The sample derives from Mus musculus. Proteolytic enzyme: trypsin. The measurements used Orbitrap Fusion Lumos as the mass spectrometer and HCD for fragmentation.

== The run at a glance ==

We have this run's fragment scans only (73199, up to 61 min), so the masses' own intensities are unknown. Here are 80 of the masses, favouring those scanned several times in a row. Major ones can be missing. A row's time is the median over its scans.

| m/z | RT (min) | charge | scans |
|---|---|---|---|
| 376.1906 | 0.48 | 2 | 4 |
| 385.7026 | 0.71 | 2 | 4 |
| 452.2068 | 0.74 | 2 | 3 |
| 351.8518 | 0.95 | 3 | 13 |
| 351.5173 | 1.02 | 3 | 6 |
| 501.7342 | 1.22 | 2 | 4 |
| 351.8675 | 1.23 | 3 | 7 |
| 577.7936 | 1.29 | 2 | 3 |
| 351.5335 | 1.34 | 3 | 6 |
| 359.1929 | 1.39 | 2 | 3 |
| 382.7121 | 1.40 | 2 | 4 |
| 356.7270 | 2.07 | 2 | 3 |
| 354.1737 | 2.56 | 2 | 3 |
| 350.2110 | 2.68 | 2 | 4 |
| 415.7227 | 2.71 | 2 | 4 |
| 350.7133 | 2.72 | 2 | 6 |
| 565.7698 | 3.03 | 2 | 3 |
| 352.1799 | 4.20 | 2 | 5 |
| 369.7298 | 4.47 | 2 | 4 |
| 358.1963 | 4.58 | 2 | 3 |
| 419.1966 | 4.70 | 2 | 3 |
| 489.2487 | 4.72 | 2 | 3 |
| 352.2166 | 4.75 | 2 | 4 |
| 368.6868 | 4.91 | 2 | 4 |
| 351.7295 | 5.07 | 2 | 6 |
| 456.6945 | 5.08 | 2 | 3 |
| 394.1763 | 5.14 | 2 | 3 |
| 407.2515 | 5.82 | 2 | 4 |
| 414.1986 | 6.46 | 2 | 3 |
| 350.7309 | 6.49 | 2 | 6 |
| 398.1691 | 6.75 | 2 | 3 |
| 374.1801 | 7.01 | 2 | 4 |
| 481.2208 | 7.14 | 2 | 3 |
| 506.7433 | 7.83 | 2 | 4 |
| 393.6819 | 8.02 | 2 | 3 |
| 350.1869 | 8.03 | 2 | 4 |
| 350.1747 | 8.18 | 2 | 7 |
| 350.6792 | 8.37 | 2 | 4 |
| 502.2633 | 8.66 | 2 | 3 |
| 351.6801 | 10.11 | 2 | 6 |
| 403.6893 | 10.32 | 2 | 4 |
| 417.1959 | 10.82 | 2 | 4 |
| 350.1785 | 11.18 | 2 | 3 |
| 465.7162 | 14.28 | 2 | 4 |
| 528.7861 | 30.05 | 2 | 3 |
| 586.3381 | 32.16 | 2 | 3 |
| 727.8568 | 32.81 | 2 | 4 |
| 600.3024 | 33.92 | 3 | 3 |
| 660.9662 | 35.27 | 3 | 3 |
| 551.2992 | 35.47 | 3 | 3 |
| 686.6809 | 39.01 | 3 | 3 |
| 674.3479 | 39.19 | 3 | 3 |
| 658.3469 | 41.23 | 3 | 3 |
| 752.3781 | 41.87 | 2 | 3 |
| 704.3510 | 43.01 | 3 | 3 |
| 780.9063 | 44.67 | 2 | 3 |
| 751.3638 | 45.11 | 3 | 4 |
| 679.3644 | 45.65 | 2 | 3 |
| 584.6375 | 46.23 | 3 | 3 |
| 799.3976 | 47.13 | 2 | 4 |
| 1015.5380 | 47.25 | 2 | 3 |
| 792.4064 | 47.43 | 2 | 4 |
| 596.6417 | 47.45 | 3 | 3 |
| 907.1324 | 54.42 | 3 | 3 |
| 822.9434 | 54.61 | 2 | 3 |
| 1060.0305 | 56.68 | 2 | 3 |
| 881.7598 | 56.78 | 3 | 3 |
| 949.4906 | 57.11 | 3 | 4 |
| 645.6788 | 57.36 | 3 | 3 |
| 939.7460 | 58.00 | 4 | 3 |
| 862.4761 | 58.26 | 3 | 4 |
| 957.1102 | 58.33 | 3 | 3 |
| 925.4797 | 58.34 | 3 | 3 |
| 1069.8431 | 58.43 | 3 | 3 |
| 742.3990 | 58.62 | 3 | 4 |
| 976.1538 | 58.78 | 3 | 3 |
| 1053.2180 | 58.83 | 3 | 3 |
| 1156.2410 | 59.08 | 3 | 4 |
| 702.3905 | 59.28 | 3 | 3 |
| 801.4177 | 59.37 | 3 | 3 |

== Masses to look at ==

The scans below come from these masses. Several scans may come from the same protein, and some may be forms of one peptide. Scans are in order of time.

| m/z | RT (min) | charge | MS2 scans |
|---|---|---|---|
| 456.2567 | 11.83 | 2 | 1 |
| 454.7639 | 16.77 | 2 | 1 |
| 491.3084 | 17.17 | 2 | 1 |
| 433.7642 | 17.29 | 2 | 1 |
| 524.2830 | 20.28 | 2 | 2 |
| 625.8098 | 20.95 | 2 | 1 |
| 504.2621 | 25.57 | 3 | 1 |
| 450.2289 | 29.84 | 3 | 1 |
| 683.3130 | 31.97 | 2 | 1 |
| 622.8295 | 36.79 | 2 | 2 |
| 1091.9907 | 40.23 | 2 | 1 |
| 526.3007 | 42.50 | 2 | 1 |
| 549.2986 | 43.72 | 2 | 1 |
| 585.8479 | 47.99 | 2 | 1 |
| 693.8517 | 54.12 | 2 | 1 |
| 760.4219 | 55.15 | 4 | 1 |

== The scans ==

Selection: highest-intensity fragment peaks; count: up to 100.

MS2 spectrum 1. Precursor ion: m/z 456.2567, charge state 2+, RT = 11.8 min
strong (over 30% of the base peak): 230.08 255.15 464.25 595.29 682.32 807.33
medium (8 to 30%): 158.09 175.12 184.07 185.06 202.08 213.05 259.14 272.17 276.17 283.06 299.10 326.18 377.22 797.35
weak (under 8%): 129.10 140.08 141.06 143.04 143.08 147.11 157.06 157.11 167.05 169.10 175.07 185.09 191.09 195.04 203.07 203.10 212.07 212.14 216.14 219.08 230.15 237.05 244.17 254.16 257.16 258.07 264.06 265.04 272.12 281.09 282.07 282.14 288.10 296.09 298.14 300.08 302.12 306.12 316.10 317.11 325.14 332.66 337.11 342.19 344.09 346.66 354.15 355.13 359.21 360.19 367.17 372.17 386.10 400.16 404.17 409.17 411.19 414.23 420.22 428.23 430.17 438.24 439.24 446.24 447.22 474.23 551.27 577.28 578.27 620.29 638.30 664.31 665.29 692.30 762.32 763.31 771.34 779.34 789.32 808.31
Potential peptides:
  KRYSTTR	40%
Source protein: Unconventional myosin-X (Myo10, F8VQB6), if the peptide is right
Peak assignments:
- 464.25: y4
- 175.12: y1
- 377.22: y3
- 158.09: y1-NH3
- 259.14: y2-NH3
- 276.17: y2
- 447.22: y4-NH3
- 446.24: y4-H2O
- 360.19: y3-NH3
- 157.11: y1-H2O
- 359.21: y3-H2O

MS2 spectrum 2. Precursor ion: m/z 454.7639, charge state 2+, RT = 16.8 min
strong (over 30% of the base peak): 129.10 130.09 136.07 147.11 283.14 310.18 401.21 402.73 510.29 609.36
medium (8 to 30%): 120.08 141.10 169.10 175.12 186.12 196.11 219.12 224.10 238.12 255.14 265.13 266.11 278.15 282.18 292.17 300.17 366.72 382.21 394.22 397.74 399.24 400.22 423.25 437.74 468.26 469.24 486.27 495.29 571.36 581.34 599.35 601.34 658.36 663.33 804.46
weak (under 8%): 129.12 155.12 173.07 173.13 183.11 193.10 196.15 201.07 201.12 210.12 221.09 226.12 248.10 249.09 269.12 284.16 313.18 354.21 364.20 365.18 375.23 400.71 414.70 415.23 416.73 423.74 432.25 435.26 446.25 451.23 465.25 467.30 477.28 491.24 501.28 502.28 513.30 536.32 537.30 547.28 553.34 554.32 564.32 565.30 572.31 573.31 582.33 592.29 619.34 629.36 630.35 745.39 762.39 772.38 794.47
Potential peptides:
  NK[+57.0215]VSLYK	90%
Source protein: Flavin-containing monooxygenase 5 (Fmo5, P97872)
Peak assignments:
- 136.07: Imm-Y
- 147.11: y1
- 129.10: y1-H2O
- 310.18: y2
- 130.09: y1-NH3
- 609.36: y5
- 510.29: y4
- 283.14: b2-NH3
- 399.24: b3
- 486.27: b4
- 468.26: b4-H2O
- 300.17: b2
- 397.74: y6++
- 581.34: b5-H2O
- 599.35: b5
- 571.36: a5
- 469.24: b4-NH3
- 382.21: b3-NH3
- 292.17: y2-H2O
- 794.47: y6
- 446.25: precursor-NH3++
- 201.12: int SL
- 745.39: b6-NH3
- 582.33: b5-NH3
- 173.13: int SL-CO
- 183.11: int SL-H2O

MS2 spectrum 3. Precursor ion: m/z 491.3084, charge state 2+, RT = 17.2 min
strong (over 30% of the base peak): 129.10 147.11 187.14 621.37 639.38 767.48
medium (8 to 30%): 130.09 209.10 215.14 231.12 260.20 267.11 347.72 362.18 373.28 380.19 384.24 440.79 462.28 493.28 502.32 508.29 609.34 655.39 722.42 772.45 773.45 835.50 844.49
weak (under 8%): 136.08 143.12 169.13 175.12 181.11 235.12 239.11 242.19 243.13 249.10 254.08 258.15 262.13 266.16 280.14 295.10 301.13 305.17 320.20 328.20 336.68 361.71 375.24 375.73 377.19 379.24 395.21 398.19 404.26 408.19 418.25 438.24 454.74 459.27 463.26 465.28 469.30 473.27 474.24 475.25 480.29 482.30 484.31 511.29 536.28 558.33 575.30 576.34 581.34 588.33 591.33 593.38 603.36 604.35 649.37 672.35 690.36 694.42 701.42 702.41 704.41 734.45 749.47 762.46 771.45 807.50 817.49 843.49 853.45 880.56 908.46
Potential peptides:
  TLKHELLK	99%
Source protein: Serum paraoxonase/lactonase 3 (Pon3, Q62087)
Peak assignments:
- 187.14: a2
- 129.10: y1-H2O
- 767.48: y6
- 639.38: y5
- 147.11: y1
- 621.37: y5-H2O
- 130.09: y1-NH3
- 722.42: b6
- 380.19: int HEL
- 384.24: y6++
- 493.28: int HELL
- 267.11: int HE
- 609.34: b5
- 502.32: y4
- 508.29: int LKHE
- 260.20: y2
- 362.18: int HEL-H2O
- 440.79: y7++
- 462.28: b4-H2O
- 835.50: b7
- 215.14: b2
- 373.28: y3
- 242.19: y2-H2O
- 375.73: y6-NH3++
- 361.71: b6++
- 480.29: b4
- 704.41: b6-H2O
- 694.42: a6
- 484.31: y4-H2O
- 880.56: y7
- 749.47: y6-H2O
- 266.16: int KH
- 320.20: y5++
- 463.26: b4-NH3
- 817.49: b7-H2O
- 239.11: int HE-CO
- 379.24: int LKH
- 591.33: b5-H2O
- 243.13: int EL
- 305.17: b5++
- 418.25: b7++
- 249.10: int HE-H2O
- 375.24: y6-H2O++
- 581.34: a5

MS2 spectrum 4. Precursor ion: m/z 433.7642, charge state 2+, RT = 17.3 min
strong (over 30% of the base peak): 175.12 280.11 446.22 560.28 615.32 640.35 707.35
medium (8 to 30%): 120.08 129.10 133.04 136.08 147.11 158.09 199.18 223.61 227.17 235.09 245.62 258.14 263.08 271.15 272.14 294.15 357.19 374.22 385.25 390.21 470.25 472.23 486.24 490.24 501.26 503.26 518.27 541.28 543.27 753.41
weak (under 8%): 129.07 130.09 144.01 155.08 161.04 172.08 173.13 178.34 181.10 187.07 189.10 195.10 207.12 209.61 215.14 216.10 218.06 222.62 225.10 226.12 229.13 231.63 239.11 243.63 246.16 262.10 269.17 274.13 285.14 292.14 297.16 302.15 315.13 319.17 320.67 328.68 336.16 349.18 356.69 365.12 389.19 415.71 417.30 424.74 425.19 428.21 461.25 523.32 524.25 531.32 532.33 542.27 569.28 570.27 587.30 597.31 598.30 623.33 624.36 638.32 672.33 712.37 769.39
Potential peptides:
  LLVASHAR	90%
Source protein: E3 ubiquitin-protein ligase UBR4 (Ubr4, A2AN08)
Peak assignments:
- 640.35: y6
- 175.12: y1
- 541.28: y5
- 199.18: a2
- 158.09: y1-NH3
- 227.17: b2
- 470.25: y4
- 271.15: y5++
- 246.16: y2
- 623.33: y6-NH3
- 229.13: y2-NH3
- 524.25: y5-NH3

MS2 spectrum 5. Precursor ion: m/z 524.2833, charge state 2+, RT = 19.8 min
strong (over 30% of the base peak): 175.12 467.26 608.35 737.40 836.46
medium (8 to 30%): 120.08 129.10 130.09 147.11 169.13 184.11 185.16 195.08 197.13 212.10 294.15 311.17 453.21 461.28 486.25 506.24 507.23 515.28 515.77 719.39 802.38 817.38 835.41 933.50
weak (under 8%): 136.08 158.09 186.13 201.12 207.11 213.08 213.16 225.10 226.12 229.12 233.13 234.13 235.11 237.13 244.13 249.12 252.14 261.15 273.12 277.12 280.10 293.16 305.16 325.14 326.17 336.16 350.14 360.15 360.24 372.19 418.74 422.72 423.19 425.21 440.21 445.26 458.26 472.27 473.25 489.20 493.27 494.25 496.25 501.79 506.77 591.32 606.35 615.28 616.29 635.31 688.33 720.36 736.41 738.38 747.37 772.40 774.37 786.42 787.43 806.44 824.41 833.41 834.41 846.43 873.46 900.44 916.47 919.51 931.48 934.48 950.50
Potential peptides:
  NPVEFTGKR	99%
Source protein: Flavin-containing monooxygenase 5 (Fmo5, P97872)
Peak assignments:
- 737.40: y6
- 175.12: y1
- 836.46: y7
- 608.35: y5
- 467.26: y8++
- 169.13: int PV-CO
- 294.15: b3-NH3
- 311.17: b3
- 120.08: Imm-F
- 461.28: y4
- 719.39: y6-H2O
- 212.10: b2
- 515.77: precursor-NH3++
- 197.13: int PV
- 515.28: precursor-H2O++
- 184.11: a2
- 195.08: b2-NH3
- 440.21: b4
- 418.74: y7++
- 688.33: b6
- 158.09: y1-NH3
- 293.16: b3-H2O
- 229.12: int VE
- 458.26: y8-H2O++
- 277.12: int EF
- 249.12: int FT
- 201.12: int VE-CO
- 186.13: int GK
- 873.46: b8
- 591.32: y5-NH3
- 423.19: b4-NH3

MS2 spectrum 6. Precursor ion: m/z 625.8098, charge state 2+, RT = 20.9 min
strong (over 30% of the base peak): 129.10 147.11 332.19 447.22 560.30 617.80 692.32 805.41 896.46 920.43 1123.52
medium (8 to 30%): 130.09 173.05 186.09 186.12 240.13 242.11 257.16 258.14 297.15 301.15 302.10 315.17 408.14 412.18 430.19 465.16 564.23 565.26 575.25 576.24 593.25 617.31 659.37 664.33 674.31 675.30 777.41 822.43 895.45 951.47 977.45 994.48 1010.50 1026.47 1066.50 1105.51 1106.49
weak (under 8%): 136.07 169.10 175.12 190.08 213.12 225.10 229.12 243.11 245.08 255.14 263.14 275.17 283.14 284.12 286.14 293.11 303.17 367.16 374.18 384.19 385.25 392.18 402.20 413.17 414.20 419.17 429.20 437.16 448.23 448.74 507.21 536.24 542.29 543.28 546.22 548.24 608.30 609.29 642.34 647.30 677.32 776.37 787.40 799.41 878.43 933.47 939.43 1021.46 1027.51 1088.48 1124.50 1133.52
Potential peptides:
  KEDGVSSLC[+57.0215]QK	60%
Source protein: Synaptotagmin-10 (Syt10, Q9R0N4), if the peptide is right
Peak assignments:
- 129.10: y1-H2O
- 147.11: y1
- 130.09: y1-NH3
- 430.19: b4
- 258.14: b2
- 412.18: b4-H2O
- 240.13: b2-H2O
- 617.31: y5-H2O
- 257.16: y2-H2O
- 413.17: b4-NH3
- 275.17: y2
- 402.20: y7-H2O++

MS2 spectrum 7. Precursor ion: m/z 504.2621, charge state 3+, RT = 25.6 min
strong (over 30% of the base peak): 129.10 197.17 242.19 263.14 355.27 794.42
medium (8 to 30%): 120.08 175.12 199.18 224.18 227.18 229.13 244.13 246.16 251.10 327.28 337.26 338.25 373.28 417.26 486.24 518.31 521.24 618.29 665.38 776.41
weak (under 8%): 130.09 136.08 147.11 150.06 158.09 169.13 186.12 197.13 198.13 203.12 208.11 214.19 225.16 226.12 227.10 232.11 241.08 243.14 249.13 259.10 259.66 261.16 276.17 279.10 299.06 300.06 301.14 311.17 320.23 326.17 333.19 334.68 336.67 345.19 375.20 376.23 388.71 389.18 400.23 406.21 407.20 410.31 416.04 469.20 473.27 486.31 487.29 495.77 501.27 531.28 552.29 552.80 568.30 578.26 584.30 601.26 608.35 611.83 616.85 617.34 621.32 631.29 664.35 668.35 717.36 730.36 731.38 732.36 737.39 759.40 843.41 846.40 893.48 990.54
Potential peptides:
  DYKNPVEFTGK[+57.0215]R	75%
Source protein: Flavin-containing monooxygenase 5 (Fmo5, P97872), if the peptide is right
Peak assignments:
- 794.42: y6
- 665.38: y5
- 521.24: b4
- 518.31: y4
- 175.12: y1
- 120.08: Imm-F
- 251.10: a2
- 417.26: y3
- 776.41: y6-H2O
- 618.29: b5
- 407.20: b3
- 601.26: b5-NH3
- 136.08: Imm-Y
- 990.54: y8
- 158.09: y1-NH3
- 389.18: b3-H2O
- 301.14: b5-NH3++
- 552.80: y9++
- 846.40: b7
- 495.77: y8++
- 717.36: b6
- 333.19: y5++
- 388.71: y6-H2O++
- 259.66: y4++
- 326.17: int PVE
- 400.23: y3-NH3
- 311.17: int NPV
- 616.85: y10++
- 279.10: b2

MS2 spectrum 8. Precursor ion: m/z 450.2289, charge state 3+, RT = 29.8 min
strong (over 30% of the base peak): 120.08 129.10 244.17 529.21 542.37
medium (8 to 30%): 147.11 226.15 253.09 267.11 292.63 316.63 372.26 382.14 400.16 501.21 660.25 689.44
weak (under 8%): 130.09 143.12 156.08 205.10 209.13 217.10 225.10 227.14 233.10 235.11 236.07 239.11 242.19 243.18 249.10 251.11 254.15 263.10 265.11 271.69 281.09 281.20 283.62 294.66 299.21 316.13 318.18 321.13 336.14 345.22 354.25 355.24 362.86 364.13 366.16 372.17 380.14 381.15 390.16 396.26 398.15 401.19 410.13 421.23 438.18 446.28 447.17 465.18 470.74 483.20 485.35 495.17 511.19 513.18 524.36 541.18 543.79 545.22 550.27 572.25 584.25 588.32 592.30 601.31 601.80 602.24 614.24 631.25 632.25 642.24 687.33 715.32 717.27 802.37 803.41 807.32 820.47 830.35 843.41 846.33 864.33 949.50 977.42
Potential peptides:
  FDHEMFGLKPK	99%
Source protein: Flavin-containing monooxygenase 5 (Fmo5, P97872)
Peak assignments:
- 120.08: Imm-F
- 129.10: y1-H2O
- 244.17: y2
- 529.21: b4
- 542.37: y5
- 400.16: b3
- 226.15: y2-H2O
- 660.25: b5
- 372.26: y3
- 253.09: int DH
- 689.44: y6
- 267.11: int HE
- 501.21: a4
- 147.11: y1
- 513.18: int DHEM
- 511.19: b4-H2O
- 380.14: int HEM-H2O
- 543.79: y9++
- 632.25: a5
- 485.35: y4
- 864.33: b7
- 398.15: int HEM
- 362.86: y9+++
- 242.19: int LK
- 354.25: y3-H2O
- 820.47: y7
- 601.31: y10++
- 130.09: y1-NH3
- 642.24: b5-H2O
- 235.11: a2
- 249.10: int HE-H2O
- 336.14: int MFG
- 225.10: int DH-CO
- 271.69: y5++
- 239.11: int HE-CO
- 227.14: y2-NH3
- 265.11: b4++
- 299.21: int GLK
- 345.22: y6++
- 446.28: int FGLK
- 205.10: int FG
- 807.32: b6
- 396.26: int GLKP
- 318.18: int FGL
- 263.10: b2
- 592.30: y10-H2O++
- 355.24: y3-NH3
- 243.18: y4++
- 977.42: b8
- 545.22: int HEMF
- 846.33: b7-H2O
- 372.17: a3
- 465.18: int EMFG

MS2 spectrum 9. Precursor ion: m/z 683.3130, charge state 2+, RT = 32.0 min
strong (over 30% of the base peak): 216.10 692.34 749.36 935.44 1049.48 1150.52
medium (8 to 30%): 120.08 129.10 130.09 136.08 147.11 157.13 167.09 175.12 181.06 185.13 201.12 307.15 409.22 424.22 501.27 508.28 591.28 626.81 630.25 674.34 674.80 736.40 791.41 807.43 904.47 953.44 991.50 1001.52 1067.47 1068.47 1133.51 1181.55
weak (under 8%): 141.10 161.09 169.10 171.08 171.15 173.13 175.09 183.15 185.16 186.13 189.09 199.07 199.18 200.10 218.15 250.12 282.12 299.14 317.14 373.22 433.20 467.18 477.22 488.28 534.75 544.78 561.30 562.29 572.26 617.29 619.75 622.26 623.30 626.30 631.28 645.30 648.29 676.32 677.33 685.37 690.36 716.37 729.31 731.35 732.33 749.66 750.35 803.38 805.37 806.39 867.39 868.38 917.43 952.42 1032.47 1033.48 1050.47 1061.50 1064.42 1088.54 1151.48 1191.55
Potential peptides:
  SQTNWGPGESFR	99%
Source protein: Lamin-B2 (Lmnb2, P21619)
Peak assignments:
- 749.36: y7
- 692.34: y6
- 1150.52: y10
- 935.44: y8
- 216.10: b2
- 1049.48: y9
- 175.12: y1
- 120.08: Imm-F
- 674.80: precursor-NH3++
- 409.22: y3
- 1133.51: y10-NH3
- 732.33: y7-NH3
- 317.14: b3
- 731.35: y7-H2O
- 199.07: b2-NH3
- 917.43: y8-H2O
- 299.14: b3-H2O
- 631.28: y11-NH3++

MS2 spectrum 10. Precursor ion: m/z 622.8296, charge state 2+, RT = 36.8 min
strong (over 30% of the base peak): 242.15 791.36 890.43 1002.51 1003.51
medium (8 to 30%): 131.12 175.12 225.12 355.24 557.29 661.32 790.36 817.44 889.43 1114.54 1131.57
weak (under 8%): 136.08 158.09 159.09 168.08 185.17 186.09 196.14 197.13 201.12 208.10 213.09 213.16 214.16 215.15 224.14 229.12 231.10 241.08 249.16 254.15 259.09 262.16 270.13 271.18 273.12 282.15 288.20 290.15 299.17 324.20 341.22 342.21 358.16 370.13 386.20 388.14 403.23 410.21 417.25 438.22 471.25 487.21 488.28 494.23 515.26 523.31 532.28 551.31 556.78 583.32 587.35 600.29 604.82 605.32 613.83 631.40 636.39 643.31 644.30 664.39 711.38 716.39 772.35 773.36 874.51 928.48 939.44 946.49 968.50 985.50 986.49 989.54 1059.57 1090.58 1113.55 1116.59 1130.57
Potential peptides:
  QGLETEVAELR	99%
Source protein: Lamin-B2 (Lmnb2, P21619)
Peak assignments:
- 175.12: y1
- 817.44: y7
- 946.49: y8
- 613.83: precursor-H2O++
- 716.39: y6
- 587.35: y5
- 288.20: y2
- 488.28: y4
- 1059.57: y9
- 282.15: b3-NH3
- 1116.59: y10
- 928.48: y8-H2O
- 158.09: a2
- 168.08: b2-H2O
- 186.09: b2
- 299.17: b3
- 939.44: b9-H2O
- 410.21: b4-H2O
- 471.25: y4-NH3
- 417.25: y3
- 271.18: a3
Probably co-isolated: IQLVEEELDR (2+, m/z 622.33): b2 242.15, y2 290.15, b3 355.24, y3 403.23, y4 532.28, y5 661.32, y6 790.36, y7 889.43, y8 1002.51, y9 1130.57

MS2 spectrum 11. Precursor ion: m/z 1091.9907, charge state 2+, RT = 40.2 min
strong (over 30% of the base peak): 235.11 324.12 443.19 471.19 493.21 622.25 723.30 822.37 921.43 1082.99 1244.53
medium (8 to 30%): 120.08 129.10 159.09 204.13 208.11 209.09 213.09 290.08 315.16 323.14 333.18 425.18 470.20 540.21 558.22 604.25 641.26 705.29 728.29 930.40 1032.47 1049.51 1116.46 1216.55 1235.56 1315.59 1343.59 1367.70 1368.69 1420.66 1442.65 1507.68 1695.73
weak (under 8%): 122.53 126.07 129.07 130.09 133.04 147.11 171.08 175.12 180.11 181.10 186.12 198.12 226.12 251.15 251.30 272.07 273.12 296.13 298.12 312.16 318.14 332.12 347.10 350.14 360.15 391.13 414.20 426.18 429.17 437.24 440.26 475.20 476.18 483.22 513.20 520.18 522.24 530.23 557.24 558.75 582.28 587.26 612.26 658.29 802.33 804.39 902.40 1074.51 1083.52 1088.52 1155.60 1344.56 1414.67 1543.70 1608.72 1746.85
Potential peptides:
  QPDFSTSGQWQVVTEC[+57.0215]EGK	99%
Source protein: Flavin-containing monooxygenase 5 (Fmo5, P97872)
Peak assignments:
- 723.30: y6
- 822.37: y7
- 493.21: y4
- 324.12: b3-NH3
- 921.43: y8
- 1082.99: precursor-H2O++
- 1244.53: b11-H2O
- 622.25: y5
- 235.11: int FS
- 471.19: b4-NH3
- 204.13: y2
- 930.40: b9-H2O
- 1235.56: y10
- 1049.51: y9
- 558.22: b5-NH3
- 209.09: b2-NH3
- 1343.59: b12-H2O
- 1442.65: b13-H2O
- 1507.68: y13
- 1420.66: y12
- 120.08: Imm-F
- 333.18: y3
- 1032.47: y9-NH3
- 290.08: int EC[+57.0215]
- 1116.46: b10-H2O
- 159.09: Imm-W
- 604.25: y5-H2O
- 323.14: b3-H2O
- 129.10: y1-H2O
- 208.11: b2-H2O
- 705.29: y6-H2O
- 470.20: b4-H2O
- 213.09: int PD
- 273.12: int SGQ
- 1608.72: y14
- 391.13: int TEC[+57.0215]
- 332.12: int DFS-H2O
- 350.14: int DFS
- 802.33: b8-H2O
- 347.10: int C[+57.0215]EG
- 658.29: b6-H2O
- 1543.70: b14-H2O
- 186.12: y2-H2O
- 557.24: b5-H2O
- 476.18: y4-NH3
- 147.11: y1
- 226.12: b2
- 130.09: y1-NH3
- 475.20: y4-H2O
- 272.07: int EC[+57.0215]-H2O
- 133.04: Imm-C(cam)
- 198.12: a2

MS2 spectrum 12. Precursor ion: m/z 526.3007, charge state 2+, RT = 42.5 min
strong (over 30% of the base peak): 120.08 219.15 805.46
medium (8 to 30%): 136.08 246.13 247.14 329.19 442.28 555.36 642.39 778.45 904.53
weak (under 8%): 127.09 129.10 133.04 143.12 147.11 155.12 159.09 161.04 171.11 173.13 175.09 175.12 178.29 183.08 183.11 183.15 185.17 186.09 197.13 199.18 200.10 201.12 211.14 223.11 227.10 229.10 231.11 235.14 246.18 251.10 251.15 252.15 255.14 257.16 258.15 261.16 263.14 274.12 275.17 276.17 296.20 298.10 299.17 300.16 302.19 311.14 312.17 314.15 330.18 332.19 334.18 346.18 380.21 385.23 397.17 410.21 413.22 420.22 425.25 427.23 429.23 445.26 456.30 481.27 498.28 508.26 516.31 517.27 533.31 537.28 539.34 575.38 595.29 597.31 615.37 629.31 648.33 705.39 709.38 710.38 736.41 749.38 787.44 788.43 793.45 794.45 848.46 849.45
Potential peptides:
  FVYSLLGPR	99%
Source protein: 7-alpha-hydroxycholest-4-en-3-one 12-alpha-hydroxylase (Cyp8b1, O88962)
Peak assignments:
- 805.46: y7
- 219.15: a2
- 120.08: Imm-F
- 642.39: y6
- 247.14: b2
- 442.28: y4
- 136.08: Imm-Y
- 329.19: y3
- 904.53: y8
- 555.36: y5
- 312.17: y3-NH3
- 175.12: y1
- 787.44: y7-H2O
- 425.25: y4-NH3
- 263.14: int VY
- 255.14: y2-NH3
- 143.12: int LG-CO
- 171.11: int LG
- 235.14: int VY-CO
- 788.43: y7-NH3
- 410.21: b3
- 705.39: b6-H2O
Probably co-isolated: AMGAAQVVVTDLSASR (3+, m/z 525.94): y4 420.22, y5 533.31, b7 629.31, y6 648.33, y7 749.38

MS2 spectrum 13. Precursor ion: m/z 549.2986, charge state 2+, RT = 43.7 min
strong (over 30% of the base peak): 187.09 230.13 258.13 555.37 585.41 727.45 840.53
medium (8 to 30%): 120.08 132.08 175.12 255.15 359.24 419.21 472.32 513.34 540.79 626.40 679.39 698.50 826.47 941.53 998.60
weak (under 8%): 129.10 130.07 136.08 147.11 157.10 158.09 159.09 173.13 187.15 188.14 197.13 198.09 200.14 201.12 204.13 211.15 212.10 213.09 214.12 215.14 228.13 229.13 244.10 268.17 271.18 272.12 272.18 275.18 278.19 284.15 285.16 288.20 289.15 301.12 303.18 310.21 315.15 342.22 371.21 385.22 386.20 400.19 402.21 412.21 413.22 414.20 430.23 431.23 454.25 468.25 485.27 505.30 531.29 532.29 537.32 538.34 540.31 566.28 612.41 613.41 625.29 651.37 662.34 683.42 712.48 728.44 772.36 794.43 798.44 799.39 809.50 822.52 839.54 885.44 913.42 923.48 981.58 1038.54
Potential peptides:
  RFDFLFPR	90%
Source protein: 7-alpha-hydroxycholest-4-en-3-one 12-alpha-hydroxylase (Cyp8b1, O88962)
Peak assignments:
- 540.79: precursor-NH3++
- 679.39: y5
- 175.12: y1
- 419.21: b3
- 255.15: y2-NH3
- 120.08: Imm-F
- 272.18: y2
- 794.43: y6
- 566.28: b4
- 158.09: y1-NH3
- 540.31: precursor-H2O++
- 923.48: b7
- 662.34: b5-NH3

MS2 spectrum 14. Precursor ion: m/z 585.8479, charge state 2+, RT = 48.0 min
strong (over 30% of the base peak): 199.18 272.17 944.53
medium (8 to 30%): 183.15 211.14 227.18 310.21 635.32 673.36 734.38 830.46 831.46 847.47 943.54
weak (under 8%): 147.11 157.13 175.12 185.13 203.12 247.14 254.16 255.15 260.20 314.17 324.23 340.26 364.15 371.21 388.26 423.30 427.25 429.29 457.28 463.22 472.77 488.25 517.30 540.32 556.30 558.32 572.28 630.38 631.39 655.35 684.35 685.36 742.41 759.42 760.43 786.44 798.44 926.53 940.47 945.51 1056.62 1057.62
Potential peptides:
  ILPLVFTDPR	99%
Source protein: Flavin-containing monooxygenase 5 (Fmo5, P97872)
Peak assignments:
- 272.17: y2
- 944.53: y8
- 199.18: a2
- 734.38: y6
- 227.18: b2
- 211.14: int LP
- 673.36: int PLVFTD
- 635.32: y5
- 183.15: int LP-CO
- 310.21: int PLV
- 847.47: y7
- 472.77: y8++
- 175.12: y1
- 457.28: int PLVF
- 463.22: int VFTD
- 488.25: y4
- 324.23: b3
- 255.15: y2-NH3
- 423.30: int LPLV
- 247.14: int VF
- 364.15: int FTD
- 254.16: y2-H2O

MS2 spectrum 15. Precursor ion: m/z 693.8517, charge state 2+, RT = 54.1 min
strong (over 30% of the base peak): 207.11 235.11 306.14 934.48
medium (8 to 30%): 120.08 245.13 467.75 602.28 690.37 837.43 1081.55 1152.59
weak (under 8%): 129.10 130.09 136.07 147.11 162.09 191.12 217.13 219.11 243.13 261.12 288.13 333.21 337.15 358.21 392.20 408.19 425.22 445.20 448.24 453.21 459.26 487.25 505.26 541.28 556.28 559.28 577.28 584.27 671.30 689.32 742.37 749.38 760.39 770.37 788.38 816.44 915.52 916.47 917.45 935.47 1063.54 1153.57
Potential peptides:
  SFAFPFLEDSVK	99%
Source protein: Flavin-containing monooxygenase 5 (Fmo5, P97872)
Peak assignments:
- 934.48: y8
- 235.11: b2
- 306.14: b3
- 207.11: a2
- 1152.59: y10
- 467.75: y8++
- 1081.55: y9
- 120.08: Imm-F
- 837.43: y7
- 690.37: y6
- 602.28: int PFLED
- 245.13: int FP
- 577.28: y5
- 448.24: y4
- 217.13: int FP-CO
- 487.25: int PFLE
- 191.12: int FA-CO
- 689.32: int PFLEDS
- 333.21: y3
- 916.47: y8-H2O
- 358.21: int PFL
- 541.28: y9++
- 425.22: a4
- 147.11: y1
- 219.11: int FA
- 129.10: y1-H2O
- 288.13: b3-H2O
- 559.28: y5-H2O
- 917.45: y8-NH3
- 453.21: b4
- 243.13: int LE
- 130.09: y1-NH3
- 1063.54: y9-H2O
- 392.20: int FPF

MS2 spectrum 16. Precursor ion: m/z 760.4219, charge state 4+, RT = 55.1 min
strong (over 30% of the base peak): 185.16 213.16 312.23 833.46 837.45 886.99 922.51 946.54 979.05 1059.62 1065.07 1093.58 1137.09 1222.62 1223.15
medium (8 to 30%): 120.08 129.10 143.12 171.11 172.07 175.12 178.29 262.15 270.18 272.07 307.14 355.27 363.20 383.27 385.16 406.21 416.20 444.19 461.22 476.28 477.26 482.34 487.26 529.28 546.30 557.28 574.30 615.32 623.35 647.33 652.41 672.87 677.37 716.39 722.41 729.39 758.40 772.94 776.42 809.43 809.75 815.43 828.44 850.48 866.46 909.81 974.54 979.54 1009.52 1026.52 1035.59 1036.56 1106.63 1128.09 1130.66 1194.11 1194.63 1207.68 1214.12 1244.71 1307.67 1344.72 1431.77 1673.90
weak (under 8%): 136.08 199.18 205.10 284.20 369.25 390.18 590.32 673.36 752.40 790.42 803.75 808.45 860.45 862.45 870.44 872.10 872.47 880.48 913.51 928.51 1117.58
Potential peptides:
  VIVIGIGNSGGDLAVEISHTAK[+57.0215]QVFLSTR	90%
Source protein: Flavin-containing monooxygenase 5 (Fmo5, P97872)
Peak assignments:
- 213.16: b2
- 922.51: y16++
- 1093.58: y20++
- 185.16: a2
- 886.99: y15++
- 1222.62: y23++
- 833.46: y7-NH3
- 837.45: y14++
- 1137.09: y21++
- 312.23: b3
- 979.05: y17++
- 1065.07: y19++
- 143.12: int IG-CO
- 1207.68: y10
- 716.39: y12++
- 772.94: y13++
- 270.18: int VIG
- 623.35: y5
- 1431.77: y12
- 815.43: y23+++
- 1036.56: y18++
- 1106.63: y9
- 722.41: y6
- 1214.12: y23-NH3++
- 850.48: y7
- 120.08: Imm-F
- 171.11: int IG
- 909.81: y26+++
- 383.27: int IVIG
- 482.34: b5
- 672.87: y11++
- 1194.11: y22++
- 1344.72: y11
- 729.39: y20+++
- 1035.59: y8
- 828.44: y14-H2O++
- 758.40: y21+++
- 1673.90: y14
- 1128.09: y21-H2O++
- 476.28: y4
- 1307.67: y25++
- 172.07: int GN
- 363.20: y3
- 175.12: y1
- 913.51: y16-H2O++
- 284.20: int IGI

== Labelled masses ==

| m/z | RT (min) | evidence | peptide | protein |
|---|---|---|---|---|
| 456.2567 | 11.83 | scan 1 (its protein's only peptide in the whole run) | KRYSTTR (only a guess) | Myo10, if the peptide is right (rests on one peptide) |
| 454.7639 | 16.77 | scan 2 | NK[+57.0215]VSLYK | Fmo5 |
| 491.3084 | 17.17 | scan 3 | TLKHELLK | Pon3 |
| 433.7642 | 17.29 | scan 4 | LLVASHAR | Ubr4 |
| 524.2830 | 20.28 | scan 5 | NPVEFTGKR | Fmo5 |
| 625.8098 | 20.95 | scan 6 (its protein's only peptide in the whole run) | KEDGVSSLC[+57.0215]QK (uncertain) | Syt10, if the peptide is right (rests on one peptide) |
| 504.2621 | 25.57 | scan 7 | DYKNPVEFTGK[+57.0215]R (uncertain) | Fmo5, if the peptide is right |
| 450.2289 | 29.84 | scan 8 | FDHEMFGLKPK | Fmo5 |
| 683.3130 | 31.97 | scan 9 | SQTNWGPGESFR | Lmnb2 |
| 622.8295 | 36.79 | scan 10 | QGLETEVAELR | Lmnb2 |
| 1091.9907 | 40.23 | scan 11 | QPDFSTSGQWQVVTEC[+57.0215]EGK | Fmo5 |
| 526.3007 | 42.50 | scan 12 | FVYSLLGPR | Cyp8b1 |
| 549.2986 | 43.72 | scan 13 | RFDFLFPR | Cyp8b1 |
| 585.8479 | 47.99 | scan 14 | ILPLVFTDPR | Fmo5 |
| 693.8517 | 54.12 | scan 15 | SFAFPFLEDSVK | Fmo5 |
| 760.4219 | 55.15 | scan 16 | VIVIGIGNSGGDLAVEISHTAK[+57.0215]QVFLSTR | Fmo5 |

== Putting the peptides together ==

- Scans 2, 5, 8, 11, 14, 15 and 16: 7 peptides of Flavin-containing monooxygenase 5 (Fmo5, P97872). These scans cover residues 117-135, 179-216, 265-275, 333-344, 348-354 and 449-458 of its 533 residues. Scan 7 may belong here too.
- Scans 9 and 10: 2 peptides of Lamin-B2 (Lmnb2, P21619). These scans cover residues 149-159 and 526-537 of its 596 residues.
- Scans 12 and 13: 2 peptides of 7-alpha-hydroxycholest-4-en-3-one 12-alpha-hydroxylase (Cyp8b1, O88962). These scans cover residues 207-223 of its 500 residues.